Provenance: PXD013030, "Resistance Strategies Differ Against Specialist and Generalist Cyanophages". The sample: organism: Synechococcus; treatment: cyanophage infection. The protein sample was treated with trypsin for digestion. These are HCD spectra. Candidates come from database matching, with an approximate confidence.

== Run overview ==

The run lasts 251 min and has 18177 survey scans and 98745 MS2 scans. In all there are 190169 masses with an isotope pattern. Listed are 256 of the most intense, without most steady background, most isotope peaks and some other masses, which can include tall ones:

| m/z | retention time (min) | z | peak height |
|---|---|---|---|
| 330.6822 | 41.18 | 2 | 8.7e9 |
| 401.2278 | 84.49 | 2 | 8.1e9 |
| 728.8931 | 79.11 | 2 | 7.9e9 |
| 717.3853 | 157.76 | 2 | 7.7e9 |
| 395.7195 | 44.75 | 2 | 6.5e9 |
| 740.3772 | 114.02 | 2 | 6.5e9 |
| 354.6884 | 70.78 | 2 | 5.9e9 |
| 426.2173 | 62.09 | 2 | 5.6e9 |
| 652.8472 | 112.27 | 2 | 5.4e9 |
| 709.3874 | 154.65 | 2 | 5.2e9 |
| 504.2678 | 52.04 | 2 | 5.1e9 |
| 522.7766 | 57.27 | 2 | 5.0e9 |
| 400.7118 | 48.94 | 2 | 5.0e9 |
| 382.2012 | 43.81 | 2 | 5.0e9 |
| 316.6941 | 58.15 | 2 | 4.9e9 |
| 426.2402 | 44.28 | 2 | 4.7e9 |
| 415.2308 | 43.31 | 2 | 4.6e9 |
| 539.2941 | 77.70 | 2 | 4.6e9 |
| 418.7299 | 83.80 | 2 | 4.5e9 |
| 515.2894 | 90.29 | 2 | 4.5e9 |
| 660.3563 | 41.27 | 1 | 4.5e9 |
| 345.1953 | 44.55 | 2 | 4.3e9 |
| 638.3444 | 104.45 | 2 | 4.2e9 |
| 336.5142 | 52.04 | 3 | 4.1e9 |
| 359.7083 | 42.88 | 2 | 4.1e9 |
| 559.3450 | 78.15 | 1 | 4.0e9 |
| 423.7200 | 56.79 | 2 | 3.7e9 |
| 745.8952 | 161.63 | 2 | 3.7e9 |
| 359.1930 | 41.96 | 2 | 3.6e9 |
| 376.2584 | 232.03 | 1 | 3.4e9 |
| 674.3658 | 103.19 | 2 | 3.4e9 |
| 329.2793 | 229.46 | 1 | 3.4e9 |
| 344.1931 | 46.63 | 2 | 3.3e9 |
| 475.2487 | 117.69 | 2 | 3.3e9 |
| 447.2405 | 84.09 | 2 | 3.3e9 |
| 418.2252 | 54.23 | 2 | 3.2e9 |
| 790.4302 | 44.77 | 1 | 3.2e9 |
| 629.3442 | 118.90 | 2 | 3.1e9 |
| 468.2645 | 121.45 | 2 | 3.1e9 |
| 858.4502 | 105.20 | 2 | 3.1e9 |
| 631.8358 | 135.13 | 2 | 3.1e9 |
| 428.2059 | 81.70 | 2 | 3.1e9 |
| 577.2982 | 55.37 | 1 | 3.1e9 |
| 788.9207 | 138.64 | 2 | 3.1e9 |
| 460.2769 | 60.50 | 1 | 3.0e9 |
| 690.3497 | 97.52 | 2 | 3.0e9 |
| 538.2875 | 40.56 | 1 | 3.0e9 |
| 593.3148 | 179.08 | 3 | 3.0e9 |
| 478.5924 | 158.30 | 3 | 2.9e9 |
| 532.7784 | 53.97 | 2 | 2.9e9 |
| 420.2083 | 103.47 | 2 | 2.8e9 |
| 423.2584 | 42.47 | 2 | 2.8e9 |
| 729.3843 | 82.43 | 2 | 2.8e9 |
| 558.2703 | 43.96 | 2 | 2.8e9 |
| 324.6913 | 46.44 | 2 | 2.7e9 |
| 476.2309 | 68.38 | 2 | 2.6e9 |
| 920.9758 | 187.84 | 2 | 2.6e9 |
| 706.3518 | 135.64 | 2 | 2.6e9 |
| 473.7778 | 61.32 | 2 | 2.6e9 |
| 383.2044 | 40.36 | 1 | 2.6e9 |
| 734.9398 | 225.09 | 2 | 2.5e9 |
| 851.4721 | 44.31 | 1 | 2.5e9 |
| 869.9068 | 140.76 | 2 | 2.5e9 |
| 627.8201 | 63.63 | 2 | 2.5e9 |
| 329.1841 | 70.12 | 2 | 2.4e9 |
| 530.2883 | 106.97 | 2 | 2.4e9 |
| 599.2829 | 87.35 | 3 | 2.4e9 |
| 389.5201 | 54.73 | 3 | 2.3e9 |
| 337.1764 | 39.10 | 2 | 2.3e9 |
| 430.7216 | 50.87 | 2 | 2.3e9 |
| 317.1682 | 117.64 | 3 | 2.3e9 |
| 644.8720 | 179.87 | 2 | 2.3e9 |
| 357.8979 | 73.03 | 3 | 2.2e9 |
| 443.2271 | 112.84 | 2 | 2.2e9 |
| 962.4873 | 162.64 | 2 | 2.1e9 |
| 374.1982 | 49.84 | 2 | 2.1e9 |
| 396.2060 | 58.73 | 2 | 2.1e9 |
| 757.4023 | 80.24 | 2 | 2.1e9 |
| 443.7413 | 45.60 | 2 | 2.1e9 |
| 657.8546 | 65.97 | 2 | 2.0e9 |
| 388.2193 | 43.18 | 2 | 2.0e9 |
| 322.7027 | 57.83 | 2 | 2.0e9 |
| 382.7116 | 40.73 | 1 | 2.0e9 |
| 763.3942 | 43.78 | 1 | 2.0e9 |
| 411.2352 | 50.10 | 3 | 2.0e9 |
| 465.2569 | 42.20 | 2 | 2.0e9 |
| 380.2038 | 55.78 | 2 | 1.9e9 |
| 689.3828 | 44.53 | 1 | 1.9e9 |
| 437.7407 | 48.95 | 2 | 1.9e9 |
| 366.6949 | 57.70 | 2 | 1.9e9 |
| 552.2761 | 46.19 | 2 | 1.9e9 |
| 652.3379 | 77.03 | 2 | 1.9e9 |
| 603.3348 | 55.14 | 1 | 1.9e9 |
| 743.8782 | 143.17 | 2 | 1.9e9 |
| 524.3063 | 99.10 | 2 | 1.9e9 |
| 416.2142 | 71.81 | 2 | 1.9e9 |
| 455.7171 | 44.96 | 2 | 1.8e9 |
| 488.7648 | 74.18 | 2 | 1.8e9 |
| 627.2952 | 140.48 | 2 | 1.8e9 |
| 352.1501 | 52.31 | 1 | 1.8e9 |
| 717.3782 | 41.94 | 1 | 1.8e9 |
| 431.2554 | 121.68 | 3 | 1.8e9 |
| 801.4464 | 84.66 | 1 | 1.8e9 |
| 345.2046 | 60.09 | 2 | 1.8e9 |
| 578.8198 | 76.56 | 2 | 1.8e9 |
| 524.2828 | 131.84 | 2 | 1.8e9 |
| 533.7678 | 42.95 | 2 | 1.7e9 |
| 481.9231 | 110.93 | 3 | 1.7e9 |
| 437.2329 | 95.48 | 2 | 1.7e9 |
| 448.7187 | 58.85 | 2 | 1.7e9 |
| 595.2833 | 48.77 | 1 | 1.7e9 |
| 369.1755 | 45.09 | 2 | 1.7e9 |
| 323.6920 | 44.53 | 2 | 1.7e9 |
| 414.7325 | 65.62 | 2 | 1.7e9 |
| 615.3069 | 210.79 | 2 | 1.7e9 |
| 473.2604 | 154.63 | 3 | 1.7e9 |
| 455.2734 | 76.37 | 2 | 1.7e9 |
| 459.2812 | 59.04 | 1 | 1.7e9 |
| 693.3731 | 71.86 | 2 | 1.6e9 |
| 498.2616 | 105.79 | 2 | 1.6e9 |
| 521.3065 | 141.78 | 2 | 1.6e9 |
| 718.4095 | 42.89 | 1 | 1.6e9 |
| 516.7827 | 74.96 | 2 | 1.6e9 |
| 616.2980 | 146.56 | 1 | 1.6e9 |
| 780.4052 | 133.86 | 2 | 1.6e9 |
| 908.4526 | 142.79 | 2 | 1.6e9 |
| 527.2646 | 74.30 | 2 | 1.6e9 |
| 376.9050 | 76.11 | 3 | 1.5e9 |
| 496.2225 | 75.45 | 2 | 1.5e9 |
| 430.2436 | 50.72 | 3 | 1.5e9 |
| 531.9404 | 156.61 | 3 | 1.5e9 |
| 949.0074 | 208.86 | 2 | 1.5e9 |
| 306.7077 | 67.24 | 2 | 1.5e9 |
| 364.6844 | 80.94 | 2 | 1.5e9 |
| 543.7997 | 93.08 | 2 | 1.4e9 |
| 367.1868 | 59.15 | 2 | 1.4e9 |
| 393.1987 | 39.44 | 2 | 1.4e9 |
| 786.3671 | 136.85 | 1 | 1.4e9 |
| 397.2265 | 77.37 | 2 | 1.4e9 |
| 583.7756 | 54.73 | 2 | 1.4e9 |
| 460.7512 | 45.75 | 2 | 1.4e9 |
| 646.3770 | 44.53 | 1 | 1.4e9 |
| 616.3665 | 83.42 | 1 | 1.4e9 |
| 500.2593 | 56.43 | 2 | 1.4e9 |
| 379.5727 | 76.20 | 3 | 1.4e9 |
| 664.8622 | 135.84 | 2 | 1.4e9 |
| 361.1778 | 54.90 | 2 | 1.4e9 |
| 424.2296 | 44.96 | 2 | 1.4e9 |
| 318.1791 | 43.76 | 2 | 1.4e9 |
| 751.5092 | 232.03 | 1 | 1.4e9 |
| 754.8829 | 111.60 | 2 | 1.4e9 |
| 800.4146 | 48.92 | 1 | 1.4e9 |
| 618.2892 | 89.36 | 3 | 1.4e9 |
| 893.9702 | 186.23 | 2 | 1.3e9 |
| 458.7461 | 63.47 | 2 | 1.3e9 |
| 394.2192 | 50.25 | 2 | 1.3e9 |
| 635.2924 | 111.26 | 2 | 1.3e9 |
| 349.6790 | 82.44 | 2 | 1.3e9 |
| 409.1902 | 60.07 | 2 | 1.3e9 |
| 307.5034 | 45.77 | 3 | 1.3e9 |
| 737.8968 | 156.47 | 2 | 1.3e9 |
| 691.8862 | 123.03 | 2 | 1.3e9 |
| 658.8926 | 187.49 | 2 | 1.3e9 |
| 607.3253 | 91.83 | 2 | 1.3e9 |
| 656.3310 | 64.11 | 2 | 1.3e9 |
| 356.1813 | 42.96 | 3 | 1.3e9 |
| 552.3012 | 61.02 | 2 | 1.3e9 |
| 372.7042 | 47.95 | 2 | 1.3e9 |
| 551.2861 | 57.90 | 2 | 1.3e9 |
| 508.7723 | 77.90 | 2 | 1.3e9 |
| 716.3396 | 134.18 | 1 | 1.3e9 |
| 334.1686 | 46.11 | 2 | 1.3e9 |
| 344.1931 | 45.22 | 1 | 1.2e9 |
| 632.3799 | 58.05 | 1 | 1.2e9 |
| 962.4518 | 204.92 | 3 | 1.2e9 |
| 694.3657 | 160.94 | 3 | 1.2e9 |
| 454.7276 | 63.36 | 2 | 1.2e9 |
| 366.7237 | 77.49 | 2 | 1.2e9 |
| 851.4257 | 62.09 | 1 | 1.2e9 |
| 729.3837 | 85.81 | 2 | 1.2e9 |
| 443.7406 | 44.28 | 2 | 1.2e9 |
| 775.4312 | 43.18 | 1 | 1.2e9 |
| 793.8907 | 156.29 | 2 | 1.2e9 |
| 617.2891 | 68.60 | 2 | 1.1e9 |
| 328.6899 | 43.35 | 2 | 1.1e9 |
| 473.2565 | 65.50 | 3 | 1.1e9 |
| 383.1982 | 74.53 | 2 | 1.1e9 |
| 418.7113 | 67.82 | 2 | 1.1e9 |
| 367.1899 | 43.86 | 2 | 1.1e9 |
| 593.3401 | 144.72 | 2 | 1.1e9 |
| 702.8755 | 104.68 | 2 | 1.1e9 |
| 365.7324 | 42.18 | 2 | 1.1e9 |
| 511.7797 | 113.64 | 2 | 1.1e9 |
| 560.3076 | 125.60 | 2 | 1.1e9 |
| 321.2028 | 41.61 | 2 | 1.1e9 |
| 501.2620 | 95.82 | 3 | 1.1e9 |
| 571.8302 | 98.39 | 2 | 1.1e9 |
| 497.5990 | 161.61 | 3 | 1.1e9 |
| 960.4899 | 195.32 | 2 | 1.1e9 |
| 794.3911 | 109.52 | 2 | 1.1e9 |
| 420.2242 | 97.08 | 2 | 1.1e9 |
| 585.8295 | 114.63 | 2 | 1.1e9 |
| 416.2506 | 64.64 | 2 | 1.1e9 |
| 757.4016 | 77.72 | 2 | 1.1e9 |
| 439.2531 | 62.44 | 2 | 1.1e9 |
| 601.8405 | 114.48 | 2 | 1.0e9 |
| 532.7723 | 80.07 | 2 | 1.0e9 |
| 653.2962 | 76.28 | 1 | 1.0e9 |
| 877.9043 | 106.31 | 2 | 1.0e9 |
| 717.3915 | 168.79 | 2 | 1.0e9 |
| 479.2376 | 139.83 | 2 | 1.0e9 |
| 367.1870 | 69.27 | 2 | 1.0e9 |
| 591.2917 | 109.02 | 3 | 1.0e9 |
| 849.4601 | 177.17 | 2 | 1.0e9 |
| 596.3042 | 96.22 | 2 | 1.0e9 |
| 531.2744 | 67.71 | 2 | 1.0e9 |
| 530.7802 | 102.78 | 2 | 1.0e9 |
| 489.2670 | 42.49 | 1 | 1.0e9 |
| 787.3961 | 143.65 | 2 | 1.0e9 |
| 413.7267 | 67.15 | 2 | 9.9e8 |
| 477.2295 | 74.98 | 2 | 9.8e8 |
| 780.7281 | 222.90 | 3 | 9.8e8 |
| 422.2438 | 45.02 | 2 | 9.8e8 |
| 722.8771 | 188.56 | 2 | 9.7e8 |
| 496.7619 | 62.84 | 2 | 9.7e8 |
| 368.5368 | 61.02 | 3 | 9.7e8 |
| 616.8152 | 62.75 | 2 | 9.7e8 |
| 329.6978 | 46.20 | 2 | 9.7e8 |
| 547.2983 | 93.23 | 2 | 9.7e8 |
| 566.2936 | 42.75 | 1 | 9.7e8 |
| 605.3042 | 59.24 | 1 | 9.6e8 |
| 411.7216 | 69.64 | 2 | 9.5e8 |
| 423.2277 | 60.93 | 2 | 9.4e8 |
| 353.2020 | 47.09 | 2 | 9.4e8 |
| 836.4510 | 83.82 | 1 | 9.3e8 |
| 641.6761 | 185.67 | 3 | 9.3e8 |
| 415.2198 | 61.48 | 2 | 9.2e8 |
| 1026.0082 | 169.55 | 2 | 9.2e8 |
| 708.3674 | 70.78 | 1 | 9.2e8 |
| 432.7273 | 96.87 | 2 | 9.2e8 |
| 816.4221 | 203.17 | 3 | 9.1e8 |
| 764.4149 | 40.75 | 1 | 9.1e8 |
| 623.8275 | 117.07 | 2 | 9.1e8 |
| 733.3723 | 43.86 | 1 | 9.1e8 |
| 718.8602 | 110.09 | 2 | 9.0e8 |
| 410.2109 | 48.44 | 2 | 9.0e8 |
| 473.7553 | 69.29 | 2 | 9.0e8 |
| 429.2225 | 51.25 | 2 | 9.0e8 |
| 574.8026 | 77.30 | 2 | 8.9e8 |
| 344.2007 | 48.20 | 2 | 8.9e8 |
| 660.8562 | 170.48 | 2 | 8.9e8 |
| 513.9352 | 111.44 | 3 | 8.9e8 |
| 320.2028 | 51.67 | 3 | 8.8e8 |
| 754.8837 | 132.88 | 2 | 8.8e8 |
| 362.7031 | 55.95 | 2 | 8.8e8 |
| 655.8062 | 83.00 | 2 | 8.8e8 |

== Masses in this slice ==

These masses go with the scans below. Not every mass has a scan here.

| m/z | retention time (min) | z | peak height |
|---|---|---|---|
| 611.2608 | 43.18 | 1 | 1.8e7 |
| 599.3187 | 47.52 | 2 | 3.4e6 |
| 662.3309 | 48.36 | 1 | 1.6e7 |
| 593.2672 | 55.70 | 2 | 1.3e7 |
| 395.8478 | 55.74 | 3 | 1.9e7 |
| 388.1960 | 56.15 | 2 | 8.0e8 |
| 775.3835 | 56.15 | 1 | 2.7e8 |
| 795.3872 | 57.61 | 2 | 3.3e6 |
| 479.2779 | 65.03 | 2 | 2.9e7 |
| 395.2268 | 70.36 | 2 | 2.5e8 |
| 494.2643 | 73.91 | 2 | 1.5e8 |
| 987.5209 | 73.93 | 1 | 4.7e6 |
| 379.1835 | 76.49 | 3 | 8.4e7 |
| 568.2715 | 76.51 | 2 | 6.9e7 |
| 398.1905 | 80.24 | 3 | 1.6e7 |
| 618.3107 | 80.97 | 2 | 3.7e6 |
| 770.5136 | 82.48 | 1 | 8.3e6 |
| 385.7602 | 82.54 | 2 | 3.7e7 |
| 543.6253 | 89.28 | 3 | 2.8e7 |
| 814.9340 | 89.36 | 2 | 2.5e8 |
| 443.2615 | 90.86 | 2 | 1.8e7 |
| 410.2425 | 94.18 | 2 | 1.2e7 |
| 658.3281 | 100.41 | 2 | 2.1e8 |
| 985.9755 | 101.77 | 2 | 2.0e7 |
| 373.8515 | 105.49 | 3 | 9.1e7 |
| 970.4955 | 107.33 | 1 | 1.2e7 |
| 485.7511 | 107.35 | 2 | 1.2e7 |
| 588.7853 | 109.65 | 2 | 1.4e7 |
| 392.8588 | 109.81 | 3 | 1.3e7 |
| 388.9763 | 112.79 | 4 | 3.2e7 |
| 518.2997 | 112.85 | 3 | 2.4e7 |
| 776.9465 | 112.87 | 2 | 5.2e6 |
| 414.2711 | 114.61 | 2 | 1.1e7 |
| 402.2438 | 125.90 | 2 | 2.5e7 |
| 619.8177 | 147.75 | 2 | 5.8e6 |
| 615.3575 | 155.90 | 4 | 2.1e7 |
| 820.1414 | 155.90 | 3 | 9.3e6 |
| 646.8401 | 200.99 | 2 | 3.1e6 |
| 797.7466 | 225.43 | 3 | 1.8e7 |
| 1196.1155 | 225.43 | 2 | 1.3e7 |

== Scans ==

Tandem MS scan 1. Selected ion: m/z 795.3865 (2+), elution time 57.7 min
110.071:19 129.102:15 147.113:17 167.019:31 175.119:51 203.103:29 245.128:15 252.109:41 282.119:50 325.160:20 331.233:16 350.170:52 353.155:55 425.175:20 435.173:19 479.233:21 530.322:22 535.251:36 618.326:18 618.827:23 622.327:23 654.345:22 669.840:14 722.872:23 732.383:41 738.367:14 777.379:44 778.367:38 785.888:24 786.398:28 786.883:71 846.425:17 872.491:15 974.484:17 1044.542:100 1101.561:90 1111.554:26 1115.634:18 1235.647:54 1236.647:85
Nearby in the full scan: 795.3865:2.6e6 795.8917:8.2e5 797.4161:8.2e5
Fragment matches:
imm(H) 110.071
y1 175.119
b2 252.109
b4 479.233
y11^2+ 669.840
y12^2+ 738.367
parent-H2O^2+ 786.398
parent-NH3^2+ 786.883
y7 846.425
y8 974.484
y9 1111.554
First choice: NHNLHQESDLVQR
Confidence in the match: 90%

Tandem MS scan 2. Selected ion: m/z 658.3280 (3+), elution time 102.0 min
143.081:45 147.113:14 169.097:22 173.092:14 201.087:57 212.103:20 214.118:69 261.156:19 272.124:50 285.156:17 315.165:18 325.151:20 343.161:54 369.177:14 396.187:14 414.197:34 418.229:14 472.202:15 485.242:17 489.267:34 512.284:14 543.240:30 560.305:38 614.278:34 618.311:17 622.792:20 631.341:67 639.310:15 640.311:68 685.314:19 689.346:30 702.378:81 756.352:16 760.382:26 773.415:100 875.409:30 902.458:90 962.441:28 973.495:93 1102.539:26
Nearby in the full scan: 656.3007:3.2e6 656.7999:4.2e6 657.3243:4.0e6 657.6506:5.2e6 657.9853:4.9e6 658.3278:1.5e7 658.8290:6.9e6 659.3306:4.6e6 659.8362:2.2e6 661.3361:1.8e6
Fragment matches:
y1 147.113
b2 214.118
y2 261.156
internal-AAE 272.124
b3 285.156
internal-EVN-H2O 325.151
internal-EVN 343.161
internal-EEVN 472.202
y4 489.267
b5 512.284
y12-NH3^2+ 614.278
y5 618.311
y12^2+ 622.792
y6 689.346
y7 760.382
y8 875.409
y9 962.441
First choice: VNANIGASPNASDAAEEVNK isolated at M+2
Confidence in the match: 90%

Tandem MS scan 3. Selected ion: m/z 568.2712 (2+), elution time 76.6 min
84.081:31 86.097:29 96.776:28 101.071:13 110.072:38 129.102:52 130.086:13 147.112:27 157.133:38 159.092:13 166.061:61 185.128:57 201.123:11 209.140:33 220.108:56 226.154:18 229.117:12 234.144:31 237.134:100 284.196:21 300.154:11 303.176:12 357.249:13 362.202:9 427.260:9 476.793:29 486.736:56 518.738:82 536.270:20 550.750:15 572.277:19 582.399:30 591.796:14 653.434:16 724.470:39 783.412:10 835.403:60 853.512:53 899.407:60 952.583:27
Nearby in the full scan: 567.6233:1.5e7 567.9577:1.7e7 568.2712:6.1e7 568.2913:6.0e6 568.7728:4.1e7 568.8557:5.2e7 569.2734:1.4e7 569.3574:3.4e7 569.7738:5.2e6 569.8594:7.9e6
Fragment matches:
imm(K-NH3) 84.081
imm(Q) 101.071
imm(H) 110.072
y1-H2O 129.102
y1-NH3 130.086
y1 147.112
imm(W) 159.092
a2 209.140
y2 234.144
b2 237.134
y3 362.202
y8-CH4SO^2+ 486.736
y8^2+ 518.738
parent-CH4SO^2+ 536.270
y7-CH4SO 835.403
y7 899.407
First choice: VHGM(+15.99)FWQSK
Confidence in the match: 99%
Apparently also in the isolation window: ALVEAAPKPIK [z=2] - b2 185.128, b3 284.196, y3 357.249, y5 582.399, y6 653.434, y7 724.470, y8 853.512, y9 952.583

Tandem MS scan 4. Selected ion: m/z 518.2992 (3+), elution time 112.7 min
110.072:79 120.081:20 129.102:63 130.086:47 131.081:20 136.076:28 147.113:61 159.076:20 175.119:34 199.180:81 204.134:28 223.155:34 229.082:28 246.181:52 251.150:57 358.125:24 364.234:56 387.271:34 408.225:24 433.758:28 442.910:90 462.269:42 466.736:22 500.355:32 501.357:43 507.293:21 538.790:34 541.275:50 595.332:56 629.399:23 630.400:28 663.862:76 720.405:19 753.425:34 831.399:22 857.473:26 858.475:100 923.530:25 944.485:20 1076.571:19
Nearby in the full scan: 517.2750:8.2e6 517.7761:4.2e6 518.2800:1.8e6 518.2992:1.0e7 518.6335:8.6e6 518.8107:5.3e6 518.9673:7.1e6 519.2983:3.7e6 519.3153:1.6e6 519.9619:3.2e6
Fragment matches:
imm(H) 110.072
y1-H2O 129.102
y1-NH3 130.086
imm(Y) 136.076
y1 147.113
a2 199.180
y2 246.181
b3 364.234
y11^3+ 442.910
y9^2+ 538.790
y10^2+ 595.332
y11^2+ 663.862
y12^2+ 720.405
y9 1076.571
First choice: LIHLIYRPDGEVK
Confidence in the match: 99%

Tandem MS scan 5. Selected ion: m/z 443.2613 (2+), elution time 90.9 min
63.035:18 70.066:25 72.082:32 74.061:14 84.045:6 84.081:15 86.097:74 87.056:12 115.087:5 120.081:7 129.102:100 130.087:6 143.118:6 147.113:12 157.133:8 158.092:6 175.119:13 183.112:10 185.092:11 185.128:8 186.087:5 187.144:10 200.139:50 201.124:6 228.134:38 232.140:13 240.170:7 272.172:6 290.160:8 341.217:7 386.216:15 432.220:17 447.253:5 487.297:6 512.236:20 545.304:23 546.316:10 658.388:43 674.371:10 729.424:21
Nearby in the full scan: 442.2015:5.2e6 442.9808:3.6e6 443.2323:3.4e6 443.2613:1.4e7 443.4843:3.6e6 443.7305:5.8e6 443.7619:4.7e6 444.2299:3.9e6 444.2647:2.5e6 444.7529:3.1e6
Fragment matches:
imm(V) 72.082
imm(E-H2O) 84.045
imm(L/I) 86.097
a1 129.102
internal-AL-CO 157.133
y1-NH3 158.092
y1 175.119
internal-AL 185.128
a2 200.139
b2 228.134
y2 232.140
b3 341.217
y4 432.220
y5 545.304
y6 658.388
y7 729.424
First choice: (+57.02)-VALLAEGR
Confidence in the match: 85%

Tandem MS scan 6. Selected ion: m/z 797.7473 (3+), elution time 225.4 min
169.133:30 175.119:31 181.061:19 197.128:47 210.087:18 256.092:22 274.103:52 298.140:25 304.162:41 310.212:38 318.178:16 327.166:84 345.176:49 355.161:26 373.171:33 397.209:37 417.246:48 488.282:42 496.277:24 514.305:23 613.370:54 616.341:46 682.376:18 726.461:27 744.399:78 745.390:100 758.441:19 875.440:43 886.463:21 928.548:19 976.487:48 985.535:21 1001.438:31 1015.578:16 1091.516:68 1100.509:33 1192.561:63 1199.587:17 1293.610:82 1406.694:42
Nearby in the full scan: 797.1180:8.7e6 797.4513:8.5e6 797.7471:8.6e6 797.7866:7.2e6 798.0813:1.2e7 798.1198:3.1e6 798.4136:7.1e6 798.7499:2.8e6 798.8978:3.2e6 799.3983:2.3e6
Fragment matches:
internal-VP-CO 169.133
y1 175.119
internal-VP 197.128
b3-H2O 256.092
b3 274.103
y2 304.162
internal-PVI 310.212
internal-IFG 318.178
a4 345.176
b4-H2O 355.161
b4 373.171
y3 417.246
y4 488.282
internal-PVIFG 514.305
internal-PVIFGV 613.370
y5 616.341
b7 682.376
y6 744.399
y7 875.440
b9 886.463
y8 976.487
b10 985.535
y9 1091.516
y10 1192.561
y11 1293.610
y12 1406.694
First choice: ESGVPVIFGVLTTDTMQQALER
Confidence in the match: 99%

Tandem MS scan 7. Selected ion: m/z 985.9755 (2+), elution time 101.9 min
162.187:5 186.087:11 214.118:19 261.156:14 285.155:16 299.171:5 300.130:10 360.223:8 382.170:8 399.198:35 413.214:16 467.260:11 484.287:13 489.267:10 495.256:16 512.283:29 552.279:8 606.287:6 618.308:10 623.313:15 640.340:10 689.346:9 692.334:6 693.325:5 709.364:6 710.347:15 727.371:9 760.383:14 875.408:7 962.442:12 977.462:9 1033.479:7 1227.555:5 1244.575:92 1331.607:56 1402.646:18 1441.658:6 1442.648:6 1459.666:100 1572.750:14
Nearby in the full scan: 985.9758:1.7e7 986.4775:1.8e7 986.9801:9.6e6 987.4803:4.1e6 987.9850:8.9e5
Fragment matches:
internal-NA 186.087
b2 214.118
y2 261.156
b3 285.155
internal-ANI 299.171
internal-NAN 300.130
y3 360.223
b4-NH3 382.170
b4 399.198
internal-NANI 413.214
a5 484.287
y4 489.267
b5-NH3 495.256
b5 512.283
b6-NH3 552.279
y5 618.308
b7-NH3 623.313
b7 640.340
y6 689.346
b8-H2O 709.364
b8-NH3 710.347
b8 727.371
y7 760.383
y8 875.408
y9 962.442
parent-NH3^2+ 977.462
y10 1033.479
y12-NH3 1227.555
y12 1244.575
y13 1331.607
y14 1402.646
y15-H2O 1441.658
y15-NH3 1442.648
y15 1459.666
y16 1572.750
First choice: VNANIGASPNASDAAEEVNK
Confidence in the match: 98%

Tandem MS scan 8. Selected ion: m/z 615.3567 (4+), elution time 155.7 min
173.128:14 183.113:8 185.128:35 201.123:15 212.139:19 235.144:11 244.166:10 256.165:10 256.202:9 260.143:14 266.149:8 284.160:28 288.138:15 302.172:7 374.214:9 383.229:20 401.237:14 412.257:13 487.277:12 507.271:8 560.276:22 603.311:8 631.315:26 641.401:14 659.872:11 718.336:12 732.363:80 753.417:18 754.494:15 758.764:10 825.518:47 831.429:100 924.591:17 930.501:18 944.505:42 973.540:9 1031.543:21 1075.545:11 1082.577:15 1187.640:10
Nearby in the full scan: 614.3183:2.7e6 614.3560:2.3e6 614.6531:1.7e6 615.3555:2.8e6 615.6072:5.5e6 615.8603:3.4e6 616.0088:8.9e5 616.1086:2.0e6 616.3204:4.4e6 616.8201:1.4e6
Fragment matches:
b2 185.128
y2 244.166
b3 256.165
internal-PAP 266.149
y11^3+ 401.237
y4 412.257
y6 641.401
y7 754.494
y22^3+ 758.764
y8 825.518
y9 924.591
First choice: ALAASSAIKPVTFNYVALTKPAPK
Confidence in the match: 90%

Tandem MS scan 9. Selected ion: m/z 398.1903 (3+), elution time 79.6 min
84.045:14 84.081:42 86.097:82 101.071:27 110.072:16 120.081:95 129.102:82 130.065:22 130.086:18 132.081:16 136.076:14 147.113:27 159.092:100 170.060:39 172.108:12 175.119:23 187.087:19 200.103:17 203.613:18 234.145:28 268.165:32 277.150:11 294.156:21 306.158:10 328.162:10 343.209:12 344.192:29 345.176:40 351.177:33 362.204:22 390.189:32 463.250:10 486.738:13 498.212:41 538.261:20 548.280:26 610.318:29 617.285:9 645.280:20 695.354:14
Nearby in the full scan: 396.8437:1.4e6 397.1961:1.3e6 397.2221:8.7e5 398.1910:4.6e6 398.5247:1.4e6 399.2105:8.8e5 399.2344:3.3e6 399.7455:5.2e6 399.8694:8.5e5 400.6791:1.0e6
Relative to scan 3, this peptide measures about 57.02 Da heavier. The peaks in common include scan 3's y1, y2 and y3. Shifted by that mass: scan 3's b2 to 294.156.
Fragment matches:
imm(Q-NH3) 84.045
imm(K-NH3) 84.081
imm(Q) 101.071
imm(H) 110.072
imm(F) 120.081
a1 129.102
y1-NH3 130.086
y1 147.113
imm(W) 159.092
y2 234.145
b2 294.156
y3-H2O 344.192
y3-NH3 345.176
b3 351.177
y3 362.204
b4 498.212
y4 548.280
a5 617.285
b5 645.280
y5 695.354
First choice: (+57.02)-VHGM(+15.99)FWQSK
Confidence in the match: 70%
Could also be: VH(+57.02)GM(+15.99)FWQSK (5%)
Localization is not certain.

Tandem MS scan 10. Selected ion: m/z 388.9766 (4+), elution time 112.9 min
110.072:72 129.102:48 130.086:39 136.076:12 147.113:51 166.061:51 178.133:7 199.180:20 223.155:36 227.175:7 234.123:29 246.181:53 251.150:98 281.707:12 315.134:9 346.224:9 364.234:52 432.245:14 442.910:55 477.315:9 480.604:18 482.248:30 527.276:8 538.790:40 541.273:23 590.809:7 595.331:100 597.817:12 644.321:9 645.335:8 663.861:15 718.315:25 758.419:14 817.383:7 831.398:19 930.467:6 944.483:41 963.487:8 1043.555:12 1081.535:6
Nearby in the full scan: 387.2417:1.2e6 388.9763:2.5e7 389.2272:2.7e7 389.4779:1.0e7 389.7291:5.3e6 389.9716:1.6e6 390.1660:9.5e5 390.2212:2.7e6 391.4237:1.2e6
Same neutral mass as scan 4, at another charge and at about the same time. Shared peaks include scan 4's b3, y1, y2, y9^2+, y10^2+, y11^2+ and y11^3+.
Fragment matches:
imm(H) 110.072
y1-H2O 129.102
y1-NH3 130.086
imm(Y) 136.076
y1 147.113
a2 199.180
internal-IH-CO 223.155
b2 227.175
y2 246.181
internal-IH 251.150
b3-H2O 346.224
b3 364.234
y4 432.245
y11^3+ 442.910
b4 477.315
y12^3+ 480.604
y8^2+ 482.248
y9^2+ 538.790
y10^2+ 595.331
y6 644.321
y11^2+ 663.861
y8 963.487
First choice: LIHLIYRPDGEVK
Confidence in the match: 99%

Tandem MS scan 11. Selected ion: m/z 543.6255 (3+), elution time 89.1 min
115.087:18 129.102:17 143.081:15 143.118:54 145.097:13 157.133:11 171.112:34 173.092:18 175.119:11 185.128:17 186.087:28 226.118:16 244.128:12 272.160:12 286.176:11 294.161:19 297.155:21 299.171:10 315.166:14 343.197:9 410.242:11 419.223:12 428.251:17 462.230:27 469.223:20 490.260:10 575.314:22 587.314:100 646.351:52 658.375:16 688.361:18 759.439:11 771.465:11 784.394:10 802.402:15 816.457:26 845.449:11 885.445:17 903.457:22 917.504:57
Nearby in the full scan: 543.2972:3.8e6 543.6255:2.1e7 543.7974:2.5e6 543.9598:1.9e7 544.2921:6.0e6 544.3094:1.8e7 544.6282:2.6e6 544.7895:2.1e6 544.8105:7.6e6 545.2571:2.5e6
Fragment matches:
a2 115.087
y1-H2O 129.102
b2 143.081
internal-IG-CO 143.118
internal-AT-CO 145.097
internal-AL-CO 157.133
internal-IG 171.112
internal-AT 173.092
internal-AL 185.128
internal-GQ 186.087
b3-H2O 226.118
b3 244.128
internal-TAL 286.176
y7^2+ 294.161
b4-H2O 297.155
internal-IGQ 299.171
b4 315.166
b5-H2O 410.242
y5 419.223
b5 428.251
y6 490.260
y7 587.314
y8 688.361
y9-H2O 784.394
y9 802.402
y10-H2O 885.445
y10 903.457
First choice: AATALIGQTNTPASGGAK
Confidence in the match: 99%

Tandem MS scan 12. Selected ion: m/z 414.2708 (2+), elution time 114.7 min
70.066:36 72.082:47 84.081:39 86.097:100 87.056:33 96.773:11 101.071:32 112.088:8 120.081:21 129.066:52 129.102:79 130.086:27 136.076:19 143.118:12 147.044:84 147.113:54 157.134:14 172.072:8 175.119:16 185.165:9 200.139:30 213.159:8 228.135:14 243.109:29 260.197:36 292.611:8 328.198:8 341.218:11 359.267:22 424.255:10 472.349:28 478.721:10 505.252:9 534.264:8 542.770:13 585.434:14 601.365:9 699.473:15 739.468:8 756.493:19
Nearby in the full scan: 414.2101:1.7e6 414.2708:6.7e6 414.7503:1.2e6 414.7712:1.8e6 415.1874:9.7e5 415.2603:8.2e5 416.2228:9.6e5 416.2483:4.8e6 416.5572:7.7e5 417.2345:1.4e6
Fragment matches:
imm(V) 72.082
imm(K-NH3) 84.081
imm(L/I) 86.097
a1 101.071
b1 129.066
y1-H2O 129.102
y1-NH3 130.086
y1 147.113
a2 200.139
b2 228.135
internal-VVAA 341.218
y3 359.267
y7 699.473
First choice: (+57.02)-AVVAALVK
Confidence in the match: 55%
Could also be: LAGGVAVIK (10%)
Another sequence also explains some of the peaks.

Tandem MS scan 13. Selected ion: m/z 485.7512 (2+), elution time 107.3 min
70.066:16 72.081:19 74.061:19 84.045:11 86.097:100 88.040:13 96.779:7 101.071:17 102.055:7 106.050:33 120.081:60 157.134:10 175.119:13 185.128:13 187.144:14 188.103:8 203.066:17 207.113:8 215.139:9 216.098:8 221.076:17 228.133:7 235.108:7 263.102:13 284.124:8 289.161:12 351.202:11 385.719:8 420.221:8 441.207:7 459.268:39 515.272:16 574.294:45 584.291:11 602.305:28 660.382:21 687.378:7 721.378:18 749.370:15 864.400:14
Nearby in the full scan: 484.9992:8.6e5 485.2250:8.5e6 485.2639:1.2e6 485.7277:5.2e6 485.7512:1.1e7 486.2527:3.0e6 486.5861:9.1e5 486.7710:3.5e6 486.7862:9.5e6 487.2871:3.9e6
Fragment matches:
imm(T) 74.061
a1 84.045
imm(L/I) 86.097
imm(D) 88.040
imm(Q) 101.071
y1 175.119
b3 284.124
y2 289.161
y4 459.268
y5 574.294
y6 687.378
First choice: (-17.03)-QATLDGINR
Confidence in the match: 99%

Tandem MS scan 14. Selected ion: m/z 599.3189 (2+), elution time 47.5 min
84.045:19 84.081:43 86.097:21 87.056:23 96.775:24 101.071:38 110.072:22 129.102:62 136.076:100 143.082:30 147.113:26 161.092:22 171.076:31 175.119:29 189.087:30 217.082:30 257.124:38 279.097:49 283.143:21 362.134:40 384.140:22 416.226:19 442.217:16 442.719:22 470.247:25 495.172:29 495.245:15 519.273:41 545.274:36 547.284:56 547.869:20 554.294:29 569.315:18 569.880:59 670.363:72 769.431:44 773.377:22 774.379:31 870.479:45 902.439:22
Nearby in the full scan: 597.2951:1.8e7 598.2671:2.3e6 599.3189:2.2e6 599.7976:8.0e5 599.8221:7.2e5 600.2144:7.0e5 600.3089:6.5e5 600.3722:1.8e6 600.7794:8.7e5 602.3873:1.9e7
Fragment matches:
imm(N) 87.056
imm(H) 110.072
b2 143.082
y1 175.119
b3 257.124
y4 470.247
y10-H2O^2+ 519.273
y5 569.315
y6 670.363
y7 769.431
y8 870.479
First choice: AANATVTVAHSR
Confidence in the match: 99%

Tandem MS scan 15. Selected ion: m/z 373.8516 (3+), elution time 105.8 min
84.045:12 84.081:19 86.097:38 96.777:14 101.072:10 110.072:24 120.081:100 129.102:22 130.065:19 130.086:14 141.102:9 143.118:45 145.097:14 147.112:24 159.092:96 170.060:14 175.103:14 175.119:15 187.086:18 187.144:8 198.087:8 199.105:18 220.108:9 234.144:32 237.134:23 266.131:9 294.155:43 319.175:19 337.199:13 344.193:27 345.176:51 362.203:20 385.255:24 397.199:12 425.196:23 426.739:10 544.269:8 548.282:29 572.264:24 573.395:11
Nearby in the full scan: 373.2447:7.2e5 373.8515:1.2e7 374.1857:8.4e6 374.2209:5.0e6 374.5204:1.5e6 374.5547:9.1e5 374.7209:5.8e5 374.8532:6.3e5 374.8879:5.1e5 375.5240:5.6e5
Relative to scan 3, this peptide measures about 15.99 Da lighter. Shared peaks include that scan's b2, y1, y2 and y3.
Fragment matches:
imm(Q-NH3) 84.045
imm(K-NH3) 84.081
imm(Q) 101.072
imm(H) 110.072
imm(F) 120.081
y1-H2O 129.102
y1-NH3 130.086
y1 147.112
imm(W) 159.092
y2 234.144
b2 237.134
y4-NH3^2+ 266.131
b3 294.155
y3-H2O 344.193
y3-NH3 345.176
y3 362.203
a4 397.199
b4 425.196
a5 544.269
y4 548.282
b5 572.264
First choice: VHGMFWQSK
Confidence in the match: 99%

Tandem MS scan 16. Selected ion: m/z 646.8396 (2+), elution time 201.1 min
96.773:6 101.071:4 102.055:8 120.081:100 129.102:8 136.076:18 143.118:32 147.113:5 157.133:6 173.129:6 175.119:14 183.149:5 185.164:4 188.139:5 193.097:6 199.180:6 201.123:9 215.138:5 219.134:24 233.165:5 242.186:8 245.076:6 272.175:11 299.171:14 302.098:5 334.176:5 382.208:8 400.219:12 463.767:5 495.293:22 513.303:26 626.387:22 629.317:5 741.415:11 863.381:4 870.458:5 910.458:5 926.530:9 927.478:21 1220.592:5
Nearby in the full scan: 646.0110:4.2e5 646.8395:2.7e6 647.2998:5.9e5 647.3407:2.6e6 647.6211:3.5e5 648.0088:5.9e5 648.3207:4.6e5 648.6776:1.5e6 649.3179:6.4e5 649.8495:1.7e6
Fragment matches:
imm(Q) 101.071
imm(E) 102.055
imm(F) 120.081
a1 143.118
y2-H2O 201.123
internal-TL 215.138
y2 219.134
internal-DE 245.076
b2 299.171
internal-DEG 302.098
b3-H2O 382.208
b3 400.219
b4-H2O 495.293
b4 513.303
b5 626.387
b6 741.415
b7 870.458
b8-NH3 910.458
b8 927.478
First choice: (+57.02)-LQTLIDEGFLS
Confidence in the match: 70%

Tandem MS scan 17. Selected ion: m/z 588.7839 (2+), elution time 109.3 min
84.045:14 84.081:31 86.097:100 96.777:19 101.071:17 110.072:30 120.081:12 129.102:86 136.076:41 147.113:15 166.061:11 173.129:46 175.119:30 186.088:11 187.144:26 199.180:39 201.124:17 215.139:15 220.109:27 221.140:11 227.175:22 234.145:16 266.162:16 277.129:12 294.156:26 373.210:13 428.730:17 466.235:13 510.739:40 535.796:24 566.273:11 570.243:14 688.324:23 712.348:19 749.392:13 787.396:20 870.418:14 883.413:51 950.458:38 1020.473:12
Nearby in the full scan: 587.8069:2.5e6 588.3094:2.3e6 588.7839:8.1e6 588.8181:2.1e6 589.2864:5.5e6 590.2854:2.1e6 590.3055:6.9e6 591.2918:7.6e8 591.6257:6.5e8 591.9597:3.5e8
Relative to scan 15, the neutral mass is about 57.02 Da heavier. The peaks in common include that scan's y1 and y2. Shifted by that mass: that scan's b2 to 294.156.
Fragment matches:
imm(Q-NH3) 84.045
imm(K-NH3) 84.081
imm(Q) 101.071
imm(H) 110.072
imm(F) 120.081
a1 129.102
y1 147.113
y2 234.145
a2 266.162
b2 294.156
y8^2+ 510.739
y7 883.413
y8 1020.473
First choice: (+57.02)-VHGMFWQSK
Confidence in the match: 65%

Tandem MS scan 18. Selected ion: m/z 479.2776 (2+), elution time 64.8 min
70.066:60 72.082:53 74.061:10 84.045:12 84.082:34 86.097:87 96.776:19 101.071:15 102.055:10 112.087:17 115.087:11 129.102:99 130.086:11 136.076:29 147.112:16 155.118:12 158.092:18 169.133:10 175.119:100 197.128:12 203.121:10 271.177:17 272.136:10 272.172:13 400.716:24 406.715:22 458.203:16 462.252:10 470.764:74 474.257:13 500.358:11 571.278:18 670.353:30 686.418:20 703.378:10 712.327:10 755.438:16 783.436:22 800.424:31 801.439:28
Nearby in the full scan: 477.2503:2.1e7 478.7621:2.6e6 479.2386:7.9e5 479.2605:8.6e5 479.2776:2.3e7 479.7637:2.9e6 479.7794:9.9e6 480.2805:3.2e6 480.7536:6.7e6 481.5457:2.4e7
Fragment matches:
imm(V) 72.082
imm(E-H2O) 84.045
imm(L/I) 86.097
imm(E) 102.055
imm(R-NH3) 112.087
y1-NH3 158.092
y1 175.119
y2-NH3 271.177
b2 272.136
b4 458.203
parent-NH3^2+ 470.764
y4 500.358
b5 571.278
b6 670.353
y6 686.418
a7 755.438
b7 783.436
y7 801.439
First choice: RDGEIVLR
Confidence in the match: 99%

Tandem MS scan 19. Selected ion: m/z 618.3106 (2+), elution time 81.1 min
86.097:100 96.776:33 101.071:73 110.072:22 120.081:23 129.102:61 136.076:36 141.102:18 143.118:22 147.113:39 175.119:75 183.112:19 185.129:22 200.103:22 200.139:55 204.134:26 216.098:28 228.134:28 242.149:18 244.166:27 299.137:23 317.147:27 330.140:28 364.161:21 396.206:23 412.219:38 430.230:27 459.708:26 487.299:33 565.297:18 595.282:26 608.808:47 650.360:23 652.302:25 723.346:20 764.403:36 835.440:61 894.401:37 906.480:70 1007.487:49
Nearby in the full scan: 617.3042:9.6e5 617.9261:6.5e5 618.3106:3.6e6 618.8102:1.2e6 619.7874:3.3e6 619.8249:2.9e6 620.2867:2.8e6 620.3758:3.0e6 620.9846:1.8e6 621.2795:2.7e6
Fragment matches:
imm(L/I) 86.097
imm(Q) 101.071
imm(Y) 136.076
y1 175.119
b3 330.140
y4 487.299
y5 650.360
y6 764.403
y7 835.440
y8 906.480
First choice: NSQAANYAQLR
Confidence in the match: 99%

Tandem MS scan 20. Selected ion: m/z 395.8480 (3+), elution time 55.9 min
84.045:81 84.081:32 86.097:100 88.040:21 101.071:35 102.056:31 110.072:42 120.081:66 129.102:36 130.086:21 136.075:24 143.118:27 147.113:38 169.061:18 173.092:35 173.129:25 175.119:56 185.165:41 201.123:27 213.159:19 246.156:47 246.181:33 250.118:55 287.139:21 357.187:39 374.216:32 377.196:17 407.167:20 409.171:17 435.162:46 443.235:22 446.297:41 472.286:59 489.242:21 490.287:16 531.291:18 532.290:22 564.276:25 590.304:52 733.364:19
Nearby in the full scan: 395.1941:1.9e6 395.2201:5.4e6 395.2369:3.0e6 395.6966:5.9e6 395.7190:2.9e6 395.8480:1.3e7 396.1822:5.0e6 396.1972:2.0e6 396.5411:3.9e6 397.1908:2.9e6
Fragment matches:
imm(E-H2O) 84.045
imm(D) 88.040
imm(Q) 101.071
a1 102.056
imm(H) 110.072
imm(F) 120.081
b2-H2O 169.061
y1 175.119
y2 246.156
y3-NH3 357.187
y3 374.216
b4-H2O 435.162
y4 489.242
y6 733.364
First choice: EGEHPFDQAR
Confidence in the match: 99%

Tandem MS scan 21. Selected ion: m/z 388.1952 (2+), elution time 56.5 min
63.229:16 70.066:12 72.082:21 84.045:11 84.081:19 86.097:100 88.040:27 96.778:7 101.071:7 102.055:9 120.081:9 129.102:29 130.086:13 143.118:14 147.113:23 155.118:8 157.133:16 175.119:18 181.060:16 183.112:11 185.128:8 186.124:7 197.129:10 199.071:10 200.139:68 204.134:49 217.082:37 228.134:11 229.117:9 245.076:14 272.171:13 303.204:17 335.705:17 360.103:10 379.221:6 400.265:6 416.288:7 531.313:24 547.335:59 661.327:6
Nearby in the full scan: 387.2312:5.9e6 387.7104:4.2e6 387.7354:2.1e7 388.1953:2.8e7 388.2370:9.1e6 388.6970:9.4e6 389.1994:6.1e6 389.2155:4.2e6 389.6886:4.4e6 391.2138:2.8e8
Fragment matches:
imm(V) 72.082
imm(E-H2O) 84.045
imm(K-NH3) 84.081
imm(L/I) 86.097
a1 88.040
imm(E) 102.055
y1-H2O 129.102
y1-NH3 130.086
y1 147.113
y2-H2O 186.124
y2 204.134
a2 217.082
internal-DL 229.117
b2 245.076
y3 303.204
b3 360.103
y4 416.288
y5 531.313
First choice: DEDLVGK
Confidence in the match: 99%

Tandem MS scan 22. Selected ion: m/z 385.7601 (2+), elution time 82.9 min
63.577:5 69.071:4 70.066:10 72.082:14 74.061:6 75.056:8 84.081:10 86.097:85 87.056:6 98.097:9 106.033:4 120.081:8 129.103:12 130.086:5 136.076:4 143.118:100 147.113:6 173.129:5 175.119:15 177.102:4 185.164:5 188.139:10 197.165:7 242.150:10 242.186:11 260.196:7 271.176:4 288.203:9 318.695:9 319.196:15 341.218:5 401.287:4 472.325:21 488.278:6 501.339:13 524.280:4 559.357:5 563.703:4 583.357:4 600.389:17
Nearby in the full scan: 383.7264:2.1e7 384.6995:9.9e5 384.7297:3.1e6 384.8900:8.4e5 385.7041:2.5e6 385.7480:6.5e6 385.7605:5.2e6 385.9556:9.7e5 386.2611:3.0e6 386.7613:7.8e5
Fragment matches:
imm(V) 72.082
imm(K-NH3) 84.081
imm(L/I) 86.097
y1-H2O 129.103
y1-NH3 130.086
a2 143.118
y1 147.113
internal-VAA 242.150
a3 242.186
b4 341.218
y5 501.339
First choice: AVVAALVK
Confidence in the match: 85%

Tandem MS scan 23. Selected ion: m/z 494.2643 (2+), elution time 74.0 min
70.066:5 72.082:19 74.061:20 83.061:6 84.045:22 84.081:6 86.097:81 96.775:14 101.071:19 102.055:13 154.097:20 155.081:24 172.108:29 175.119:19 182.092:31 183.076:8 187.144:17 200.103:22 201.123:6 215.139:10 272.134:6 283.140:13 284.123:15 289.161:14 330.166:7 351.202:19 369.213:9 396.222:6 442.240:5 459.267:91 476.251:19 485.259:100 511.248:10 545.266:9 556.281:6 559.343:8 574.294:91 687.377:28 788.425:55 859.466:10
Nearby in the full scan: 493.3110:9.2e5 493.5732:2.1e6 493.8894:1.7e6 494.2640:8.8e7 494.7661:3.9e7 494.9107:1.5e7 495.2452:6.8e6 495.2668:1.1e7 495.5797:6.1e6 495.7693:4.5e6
Compared with scan 13, the neutral mass is about 17.03 Da heavier. The peaks in common include scan 13's y1, y2, y4, y5 and y6.
Fragment matches:
imm(T) 74.061
imm(Q-NH3) 84.045
imm(L/I) 86.097
a1 101.071
a2 172.108
y1 175.119
b2-H2O 182.092
b2-NH3 183.076
internal-TL-CO 187.144
b2 200.103
internal-TL 215.139
y2-NH3 272.134
b3-H2O 283.140
b3-NH3 284.123
y2 289.161
internal-TLD 330.166
b4-H2O 396.222
y4-NH3 442.240
y4 459.267
parent-H2O^2+ 485.259
b5-H2O 511.248
y5-H2O 556.281
y5 574.294
y6 687.377
y7 788.425
y8 859.466
First choice: QATLDGINR
Confidence in the match: 99%

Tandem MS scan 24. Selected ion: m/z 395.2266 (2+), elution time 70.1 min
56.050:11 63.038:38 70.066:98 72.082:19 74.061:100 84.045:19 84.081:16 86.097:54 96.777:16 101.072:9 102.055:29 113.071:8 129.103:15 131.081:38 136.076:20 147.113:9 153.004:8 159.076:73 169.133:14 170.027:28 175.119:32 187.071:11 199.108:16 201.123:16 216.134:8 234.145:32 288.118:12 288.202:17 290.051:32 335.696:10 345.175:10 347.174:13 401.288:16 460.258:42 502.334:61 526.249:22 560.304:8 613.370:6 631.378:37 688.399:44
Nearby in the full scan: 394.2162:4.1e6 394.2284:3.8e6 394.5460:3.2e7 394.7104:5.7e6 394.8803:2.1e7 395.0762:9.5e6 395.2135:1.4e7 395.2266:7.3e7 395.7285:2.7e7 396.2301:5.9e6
Fragment matches:
a1 74.061
imm(E-H2O) 84.045
imm(L/I) 86.097
imm(E) 102.055
a2 131.081
b2 159.076
y1 175.119
internal-GE 187.071
b3 288.118
y2 288.202
y6-H2O^2+ 335.696
y3 401.288
y4 502.334
y5-H2O 613.370
y5 631.378
y6 688.399
First choice: TGETLLR
Confidence in the match: 99%

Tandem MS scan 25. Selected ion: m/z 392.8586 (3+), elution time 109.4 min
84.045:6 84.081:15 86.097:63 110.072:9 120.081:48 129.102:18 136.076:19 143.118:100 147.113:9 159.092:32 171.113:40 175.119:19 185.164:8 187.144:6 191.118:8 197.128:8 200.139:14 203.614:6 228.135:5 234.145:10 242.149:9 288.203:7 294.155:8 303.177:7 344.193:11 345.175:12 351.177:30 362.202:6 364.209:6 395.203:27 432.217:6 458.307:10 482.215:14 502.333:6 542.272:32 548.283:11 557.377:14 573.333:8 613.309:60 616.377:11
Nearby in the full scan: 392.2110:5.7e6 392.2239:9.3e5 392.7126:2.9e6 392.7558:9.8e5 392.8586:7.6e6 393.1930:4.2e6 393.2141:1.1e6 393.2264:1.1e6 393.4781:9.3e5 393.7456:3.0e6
Relative to scan 15, the neutral mass is about 57.02 Da heavier. Shared peaks include that scan's y1, y2, y3 and y4. Moved by the same mass: scan 15's b2 to 294.155, b3 to 351.177, b4 to 482.215.
Fragment matches:
imm(Q-NH3) 84.045
imm(K-NH3) 84.081
imm(H) 110.072
imm(F) 120.081
a1 129.102
y1 147.113
imm(W) 159.092
y2 234.145
b2 294.155
y3-H2O 344.193
y3-NH3 345.175
b3 351.177
y3 362.202
b4 482.215
y4 548.283
First choice: (+57.02)-VHGMFWQSK
Confidence in the match: 65%
Could also be: VH(+57.02)GMFWQSK (10%)
Localization is not certain.

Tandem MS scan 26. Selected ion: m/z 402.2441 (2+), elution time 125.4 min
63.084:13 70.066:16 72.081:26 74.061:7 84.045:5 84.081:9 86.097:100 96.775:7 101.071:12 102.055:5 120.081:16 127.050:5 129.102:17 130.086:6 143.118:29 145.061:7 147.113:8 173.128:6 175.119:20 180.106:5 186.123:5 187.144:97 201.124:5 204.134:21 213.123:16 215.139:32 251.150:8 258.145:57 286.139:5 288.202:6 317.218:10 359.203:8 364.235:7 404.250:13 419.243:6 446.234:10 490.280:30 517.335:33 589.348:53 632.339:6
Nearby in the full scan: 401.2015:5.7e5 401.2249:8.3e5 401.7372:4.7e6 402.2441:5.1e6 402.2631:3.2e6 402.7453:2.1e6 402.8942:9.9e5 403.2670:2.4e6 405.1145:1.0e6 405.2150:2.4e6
Fragment matches:
imm(V) 72.081
a1 74.061
imm(L/I) 86.097
y1 175.119
a2 187.144
b2 215.139
y2 288.202
y3 419.243
y4 490.280
y5 589.348
First choice: TLVAMLR
Confidence in the match: 99%

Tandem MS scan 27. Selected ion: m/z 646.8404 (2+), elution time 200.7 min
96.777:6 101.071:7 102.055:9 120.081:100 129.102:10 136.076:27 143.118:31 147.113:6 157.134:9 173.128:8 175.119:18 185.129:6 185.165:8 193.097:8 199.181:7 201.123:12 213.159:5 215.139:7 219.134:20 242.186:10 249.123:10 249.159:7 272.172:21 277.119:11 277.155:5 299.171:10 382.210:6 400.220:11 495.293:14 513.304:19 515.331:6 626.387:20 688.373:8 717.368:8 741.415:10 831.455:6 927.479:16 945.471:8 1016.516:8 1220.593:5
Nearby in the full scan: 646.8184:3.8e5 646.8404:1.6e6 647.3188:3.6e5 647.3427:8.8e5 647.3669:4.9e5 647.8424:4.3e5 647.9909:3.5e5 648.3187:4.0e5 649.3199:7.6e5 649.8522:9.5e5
Fragment matches:
imm(Q) 101.071
imm(E) 102.055
imm(F) 120.081
a1 143.118
y2-H2O 201.123
internal-TL 215.139
y2 219.134
b2 299.171
b3-H2O 382.210
b3 400.220
b4-H2O 495.293
b4 513.304
b5 626.387
b6 741.415
b8 927.479
First choice: (+57.02)-LQTLIDEGFLS
Confidence in the match: 75%

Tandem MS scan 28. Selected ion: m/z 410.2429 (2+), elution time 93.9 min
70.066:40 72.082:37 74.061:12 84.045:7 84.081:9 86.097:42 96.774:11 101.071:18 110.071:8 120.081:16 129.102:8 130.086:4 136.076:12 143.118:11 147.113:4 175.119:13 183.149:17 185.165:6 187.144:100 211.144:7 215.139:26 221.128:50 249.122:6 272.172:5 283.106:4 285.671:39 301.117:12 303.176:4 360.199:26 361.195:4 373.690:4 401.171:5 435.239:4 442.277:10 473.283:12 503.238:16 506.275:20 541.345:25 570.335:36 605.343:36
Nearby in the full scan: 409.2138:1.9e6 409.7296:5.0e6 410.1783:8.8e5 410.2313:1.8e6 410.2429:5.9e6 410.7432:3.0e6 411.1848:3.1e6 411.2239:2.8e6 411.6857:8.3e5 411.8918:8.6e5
Against scan 26, the neutral mass is about 16.00 Da heavier. Shared peaks include scan 26's b2 and y1. Moved by the same mass: that scan's y3 to 435.239, y4 to 506.275, y5 to 605.343.
Fragment matches:
imm(V) 72.082
a1 74.061
imm(L/I) 86.097
y1 175.119
a2 187.144
b2 215.139
y5^2+ 303.176
y3 435.239
y4-CH4SO 442.277
y4 506.275
y5-CH4SO 541.345
y5 605.343
First choice: TLVAM(+15.99)LR
Confidence in the match: 95%

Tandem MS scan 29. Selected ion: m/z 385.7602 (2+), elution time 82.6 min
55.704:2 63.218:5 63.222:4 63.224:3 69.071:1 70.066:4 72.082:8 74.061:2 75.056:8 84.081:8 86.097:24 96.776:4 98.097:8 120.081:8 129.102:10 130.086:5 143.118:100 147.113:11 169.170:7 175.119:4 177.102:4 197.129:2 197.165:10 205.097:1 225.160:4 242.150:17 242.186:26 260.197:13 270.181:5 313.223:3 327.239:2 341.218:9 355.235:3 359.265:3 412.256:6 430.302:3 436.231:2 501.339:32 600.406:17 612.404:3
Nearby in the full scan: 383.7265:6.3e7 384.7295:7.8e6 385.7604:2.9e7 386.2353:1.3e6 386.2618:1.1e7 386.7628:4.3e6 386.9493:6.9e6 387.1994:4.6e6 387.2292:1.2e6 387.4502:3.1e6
The same precursor as scan 22 and at about the same time. Recurring here: that scan's b4, y1 and y5.
Fragment matches:
imm(V) 72.082
imm(K-NH3) 84.081
imm(L/I) 86.097
y1-H2O 129.102
y1-NH3 130.086
a2 143.118
y1 147.113
internal-VAA 242.150
a3 242.186
b3 270.181
a4 313.223
b4 341.218
internal-VAAL 355.235
y3 359.265
b5 412.256
y4 430.302
y5 501.339
y6 600.406
First choice: AVVAALVK
Confidence in the match: 95%

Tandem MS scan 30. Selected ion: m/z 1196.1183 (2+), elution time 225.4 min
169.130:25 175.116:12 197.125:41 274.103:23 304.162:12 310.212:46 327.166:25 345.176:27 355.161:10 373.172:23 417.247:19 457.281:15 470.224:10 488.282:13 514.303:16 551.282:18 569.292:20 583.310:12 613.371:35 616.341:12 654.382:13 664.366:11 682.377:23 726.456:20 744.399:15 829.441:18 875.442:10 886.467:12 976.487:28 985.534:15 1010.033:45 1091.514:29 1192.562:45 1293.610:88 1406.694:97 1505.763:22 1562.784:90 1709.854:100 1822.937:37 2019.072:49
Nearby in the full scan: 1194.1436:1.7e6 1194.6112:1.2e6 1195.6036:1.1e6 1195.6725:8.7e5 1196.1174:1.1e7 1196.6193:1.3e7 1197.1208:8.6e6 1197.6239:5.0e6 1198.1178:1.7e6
The same neutral mass as scan 6, at another charge and at about the same time. The peaks in common include scan 6's y5, y6, y7, y8, y9, y10, y11 and y12.
Fragment matches:
b3 274.103
y2 304.162
internal-PVI 310.212
a4 345.176
b4-H2O 355.161
b4 373.172
y3 417.247
internal-PVIF 457.281
b5 470.224
y4 488.282
internal-PVIFG 514.303
b6-H2O 551.282
b6 569.292
internal-PVIFGV 613.371
y5 616.341
a7 654.382
b7-H2O 664.366
b7 682.377
y6 744.399
b8 829.441
y7 875.442
b9 886.467
y8 976.487
b10 985.534
y18^2+ 1010.033
y9 1091.514
y10 1192.562
y11 1293.610
y12 1406.694
y13 1505.763
y14 1562.784
y15 1709.854
y16 1822.937
y18 2019.072
First choice: ESGVPVIFGVLTTDTMQQALER
Confidence in the match: 99%

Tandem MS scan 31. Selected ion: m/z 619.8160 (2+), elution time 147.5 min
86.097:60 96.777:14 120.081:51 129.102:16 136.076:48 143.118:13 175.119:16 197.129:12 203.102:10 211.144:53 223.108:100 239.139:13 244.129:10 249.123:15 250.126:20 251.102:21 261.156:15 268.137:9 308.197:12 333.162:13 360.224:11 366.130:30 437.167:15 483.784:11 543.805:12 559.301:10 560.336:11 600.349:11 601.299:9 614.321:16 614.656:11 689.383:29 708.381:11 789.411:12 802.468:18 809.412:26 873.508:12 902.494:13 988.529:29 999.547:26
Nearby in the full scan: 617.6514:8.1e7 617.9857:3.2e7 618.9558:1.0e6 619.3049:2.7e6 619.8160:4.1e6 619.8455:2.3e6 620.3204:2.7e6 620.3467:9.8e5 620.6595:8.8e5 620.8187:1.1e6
Fragment matches:
imm(L/I) 86.097
y1-H2O 129.102
imm(Y) 136.076
a2 223.108
y2-NH3 244.129
b2 251.102
y2 261.156
y3 360.224
b3 366.130
b4 437.167
y5 560.336
y6 689.383
y7 802.468
y8 873.508
y9 988.529
First choice: SYDAIESLVNK
Confidence in the match: 99%

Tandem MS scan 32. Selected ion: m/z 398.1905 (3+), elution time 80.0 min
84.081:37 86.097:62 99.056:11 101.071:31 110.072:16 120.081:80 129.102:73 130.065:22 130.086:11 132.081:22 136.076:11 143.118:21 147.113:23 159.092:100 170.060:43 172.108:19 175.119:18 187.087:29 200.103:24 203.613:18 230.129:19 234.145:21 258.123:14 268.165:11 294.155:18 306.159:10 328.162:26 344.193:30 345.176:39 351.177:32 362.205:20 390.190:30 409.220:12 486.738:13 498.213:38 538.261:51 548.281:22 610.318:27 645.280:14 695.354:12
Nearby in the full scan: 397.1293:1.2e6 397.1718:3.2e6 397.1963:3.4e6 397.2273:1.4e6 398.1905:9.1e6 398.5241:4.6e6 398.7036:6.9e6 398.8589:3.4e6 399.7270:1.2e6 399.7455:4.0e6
Compared with scan 3, this peptide measures about 57.02 Da heavier. Recurring here: scan 3's y1, y2 and y3. Shifted by that mass: that scan's b2 to 294.155.
Fragment matches:
imm(K-NH3) 84.081
imm(Q) 101.071
imm(H) 110.072
imm(F) 120.081
a1 129.102
y1-NH3 130.086
y1 147.113
imm(W) 159.092
y2 234.145
b2 294.155
y3-H2O 344.193
y3-NH3 345.176
b3 351.177
y3 362.205
b4 498.213
y4 548.281
b5 645.280
y5 695.354
First choice: (+57.02)-VHGM(+15.99)FWQSK
Confidence in the match: 65%
Could also be: VH(+57.02)GM(+15.99)FWQSK (5%)
Localization is not certain.

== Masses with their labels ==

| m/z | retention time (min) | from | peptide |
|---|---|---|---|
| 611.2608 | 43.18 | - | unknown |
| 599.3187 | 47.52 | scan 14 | AANATVTVAHSR |
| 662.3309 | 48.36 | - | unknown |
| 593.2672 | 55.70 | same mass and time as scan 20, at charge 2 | EGEHPFDQAR |
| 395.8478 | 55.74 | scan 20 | EGEHPFDQAR |
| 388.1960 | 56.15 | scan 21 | DEDLVGK |
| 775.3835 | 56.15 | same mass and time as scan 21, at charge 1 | DEDLVGK |
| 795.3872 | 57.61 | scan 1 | NHNLHQESDLVQR |
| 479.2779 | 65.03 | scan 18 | RDGEIVLR |
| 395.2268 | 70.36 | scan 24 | TGETLLR |
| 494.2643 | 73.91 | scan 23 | QATLDGINR |
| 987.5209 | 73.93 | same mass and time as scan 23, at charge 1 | QATLDGINR |
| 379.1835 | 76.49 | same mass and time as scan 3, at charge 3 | VHGM(+15.99)FWQSK |
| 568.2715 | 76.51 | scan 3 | VHGM(+15.99)FWQSK |
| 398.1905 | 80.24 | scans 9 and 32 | (+57.02)-VHGM(+15.99)FWQSK (uncertain) |
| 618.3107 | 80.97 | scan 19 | NSQAANYAQLR |
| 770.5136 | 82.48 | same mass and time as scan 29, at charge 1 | AVVAALVK |
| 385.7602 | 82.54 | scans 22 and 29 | AVVAALVK |
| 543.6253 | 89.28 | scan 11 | AATALIGQTNTPASGGAK |
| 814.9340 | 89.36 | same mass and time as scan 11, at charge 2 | AATALIGQTNTPASGGAK |
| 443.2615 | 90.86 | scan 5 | (+57.02)-VALLAEGR |
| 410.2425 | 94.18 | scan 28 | TLVAM(+15.99)LR |
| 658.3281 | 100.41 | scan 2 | VNANIGASPNASDAAEEVNK isolated at M+2 |
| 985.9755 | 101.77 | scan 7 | VNANIGASPNASDAAEEVNK |
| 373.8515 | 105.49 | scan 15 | VHGMFWQSK |
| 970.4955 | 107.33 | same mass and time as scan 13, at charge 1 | (-17.03)-QATLDGINR |
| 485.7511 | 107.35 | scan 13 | (-17.03)-QATLDGINR |
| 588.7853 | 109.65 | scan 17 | (+57.02)-VHGMFWQSK (uncertain) |
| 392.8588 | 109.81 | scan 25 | (+57.02)-VHGMFWQSK (uncertain) |
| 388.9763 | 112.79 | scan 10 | LIHLIYRPDGEVK |
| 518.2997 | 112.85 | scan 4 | LIHLIYRPDGEVK |
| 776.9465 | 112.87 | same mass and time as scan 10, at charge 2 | LIHLIYRPDGEVK |
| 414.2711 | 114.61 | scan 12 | (+57.02)-AVVAALVK (uncertain) |
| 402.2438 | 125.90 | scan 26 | TLVAMLR |
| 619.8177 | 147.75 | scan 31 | SYDAIESLVNK |
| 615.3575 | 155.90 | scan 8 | ALAASSAIKPVTFNYVALTKPAPK |
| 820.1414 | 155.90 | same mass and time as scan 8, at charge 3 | ALAASSAIKPVTFNYVALTKPAPK |
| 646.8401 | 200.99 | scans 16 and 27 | (+57.02)-LQTLIDEGFLS (uncertain) |
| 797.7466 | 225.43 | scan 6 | ESGVPVIFGVLTTDTMQQALER |
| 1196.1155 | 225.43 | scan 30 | ESGVPVIFGVLTTDTMQQALER |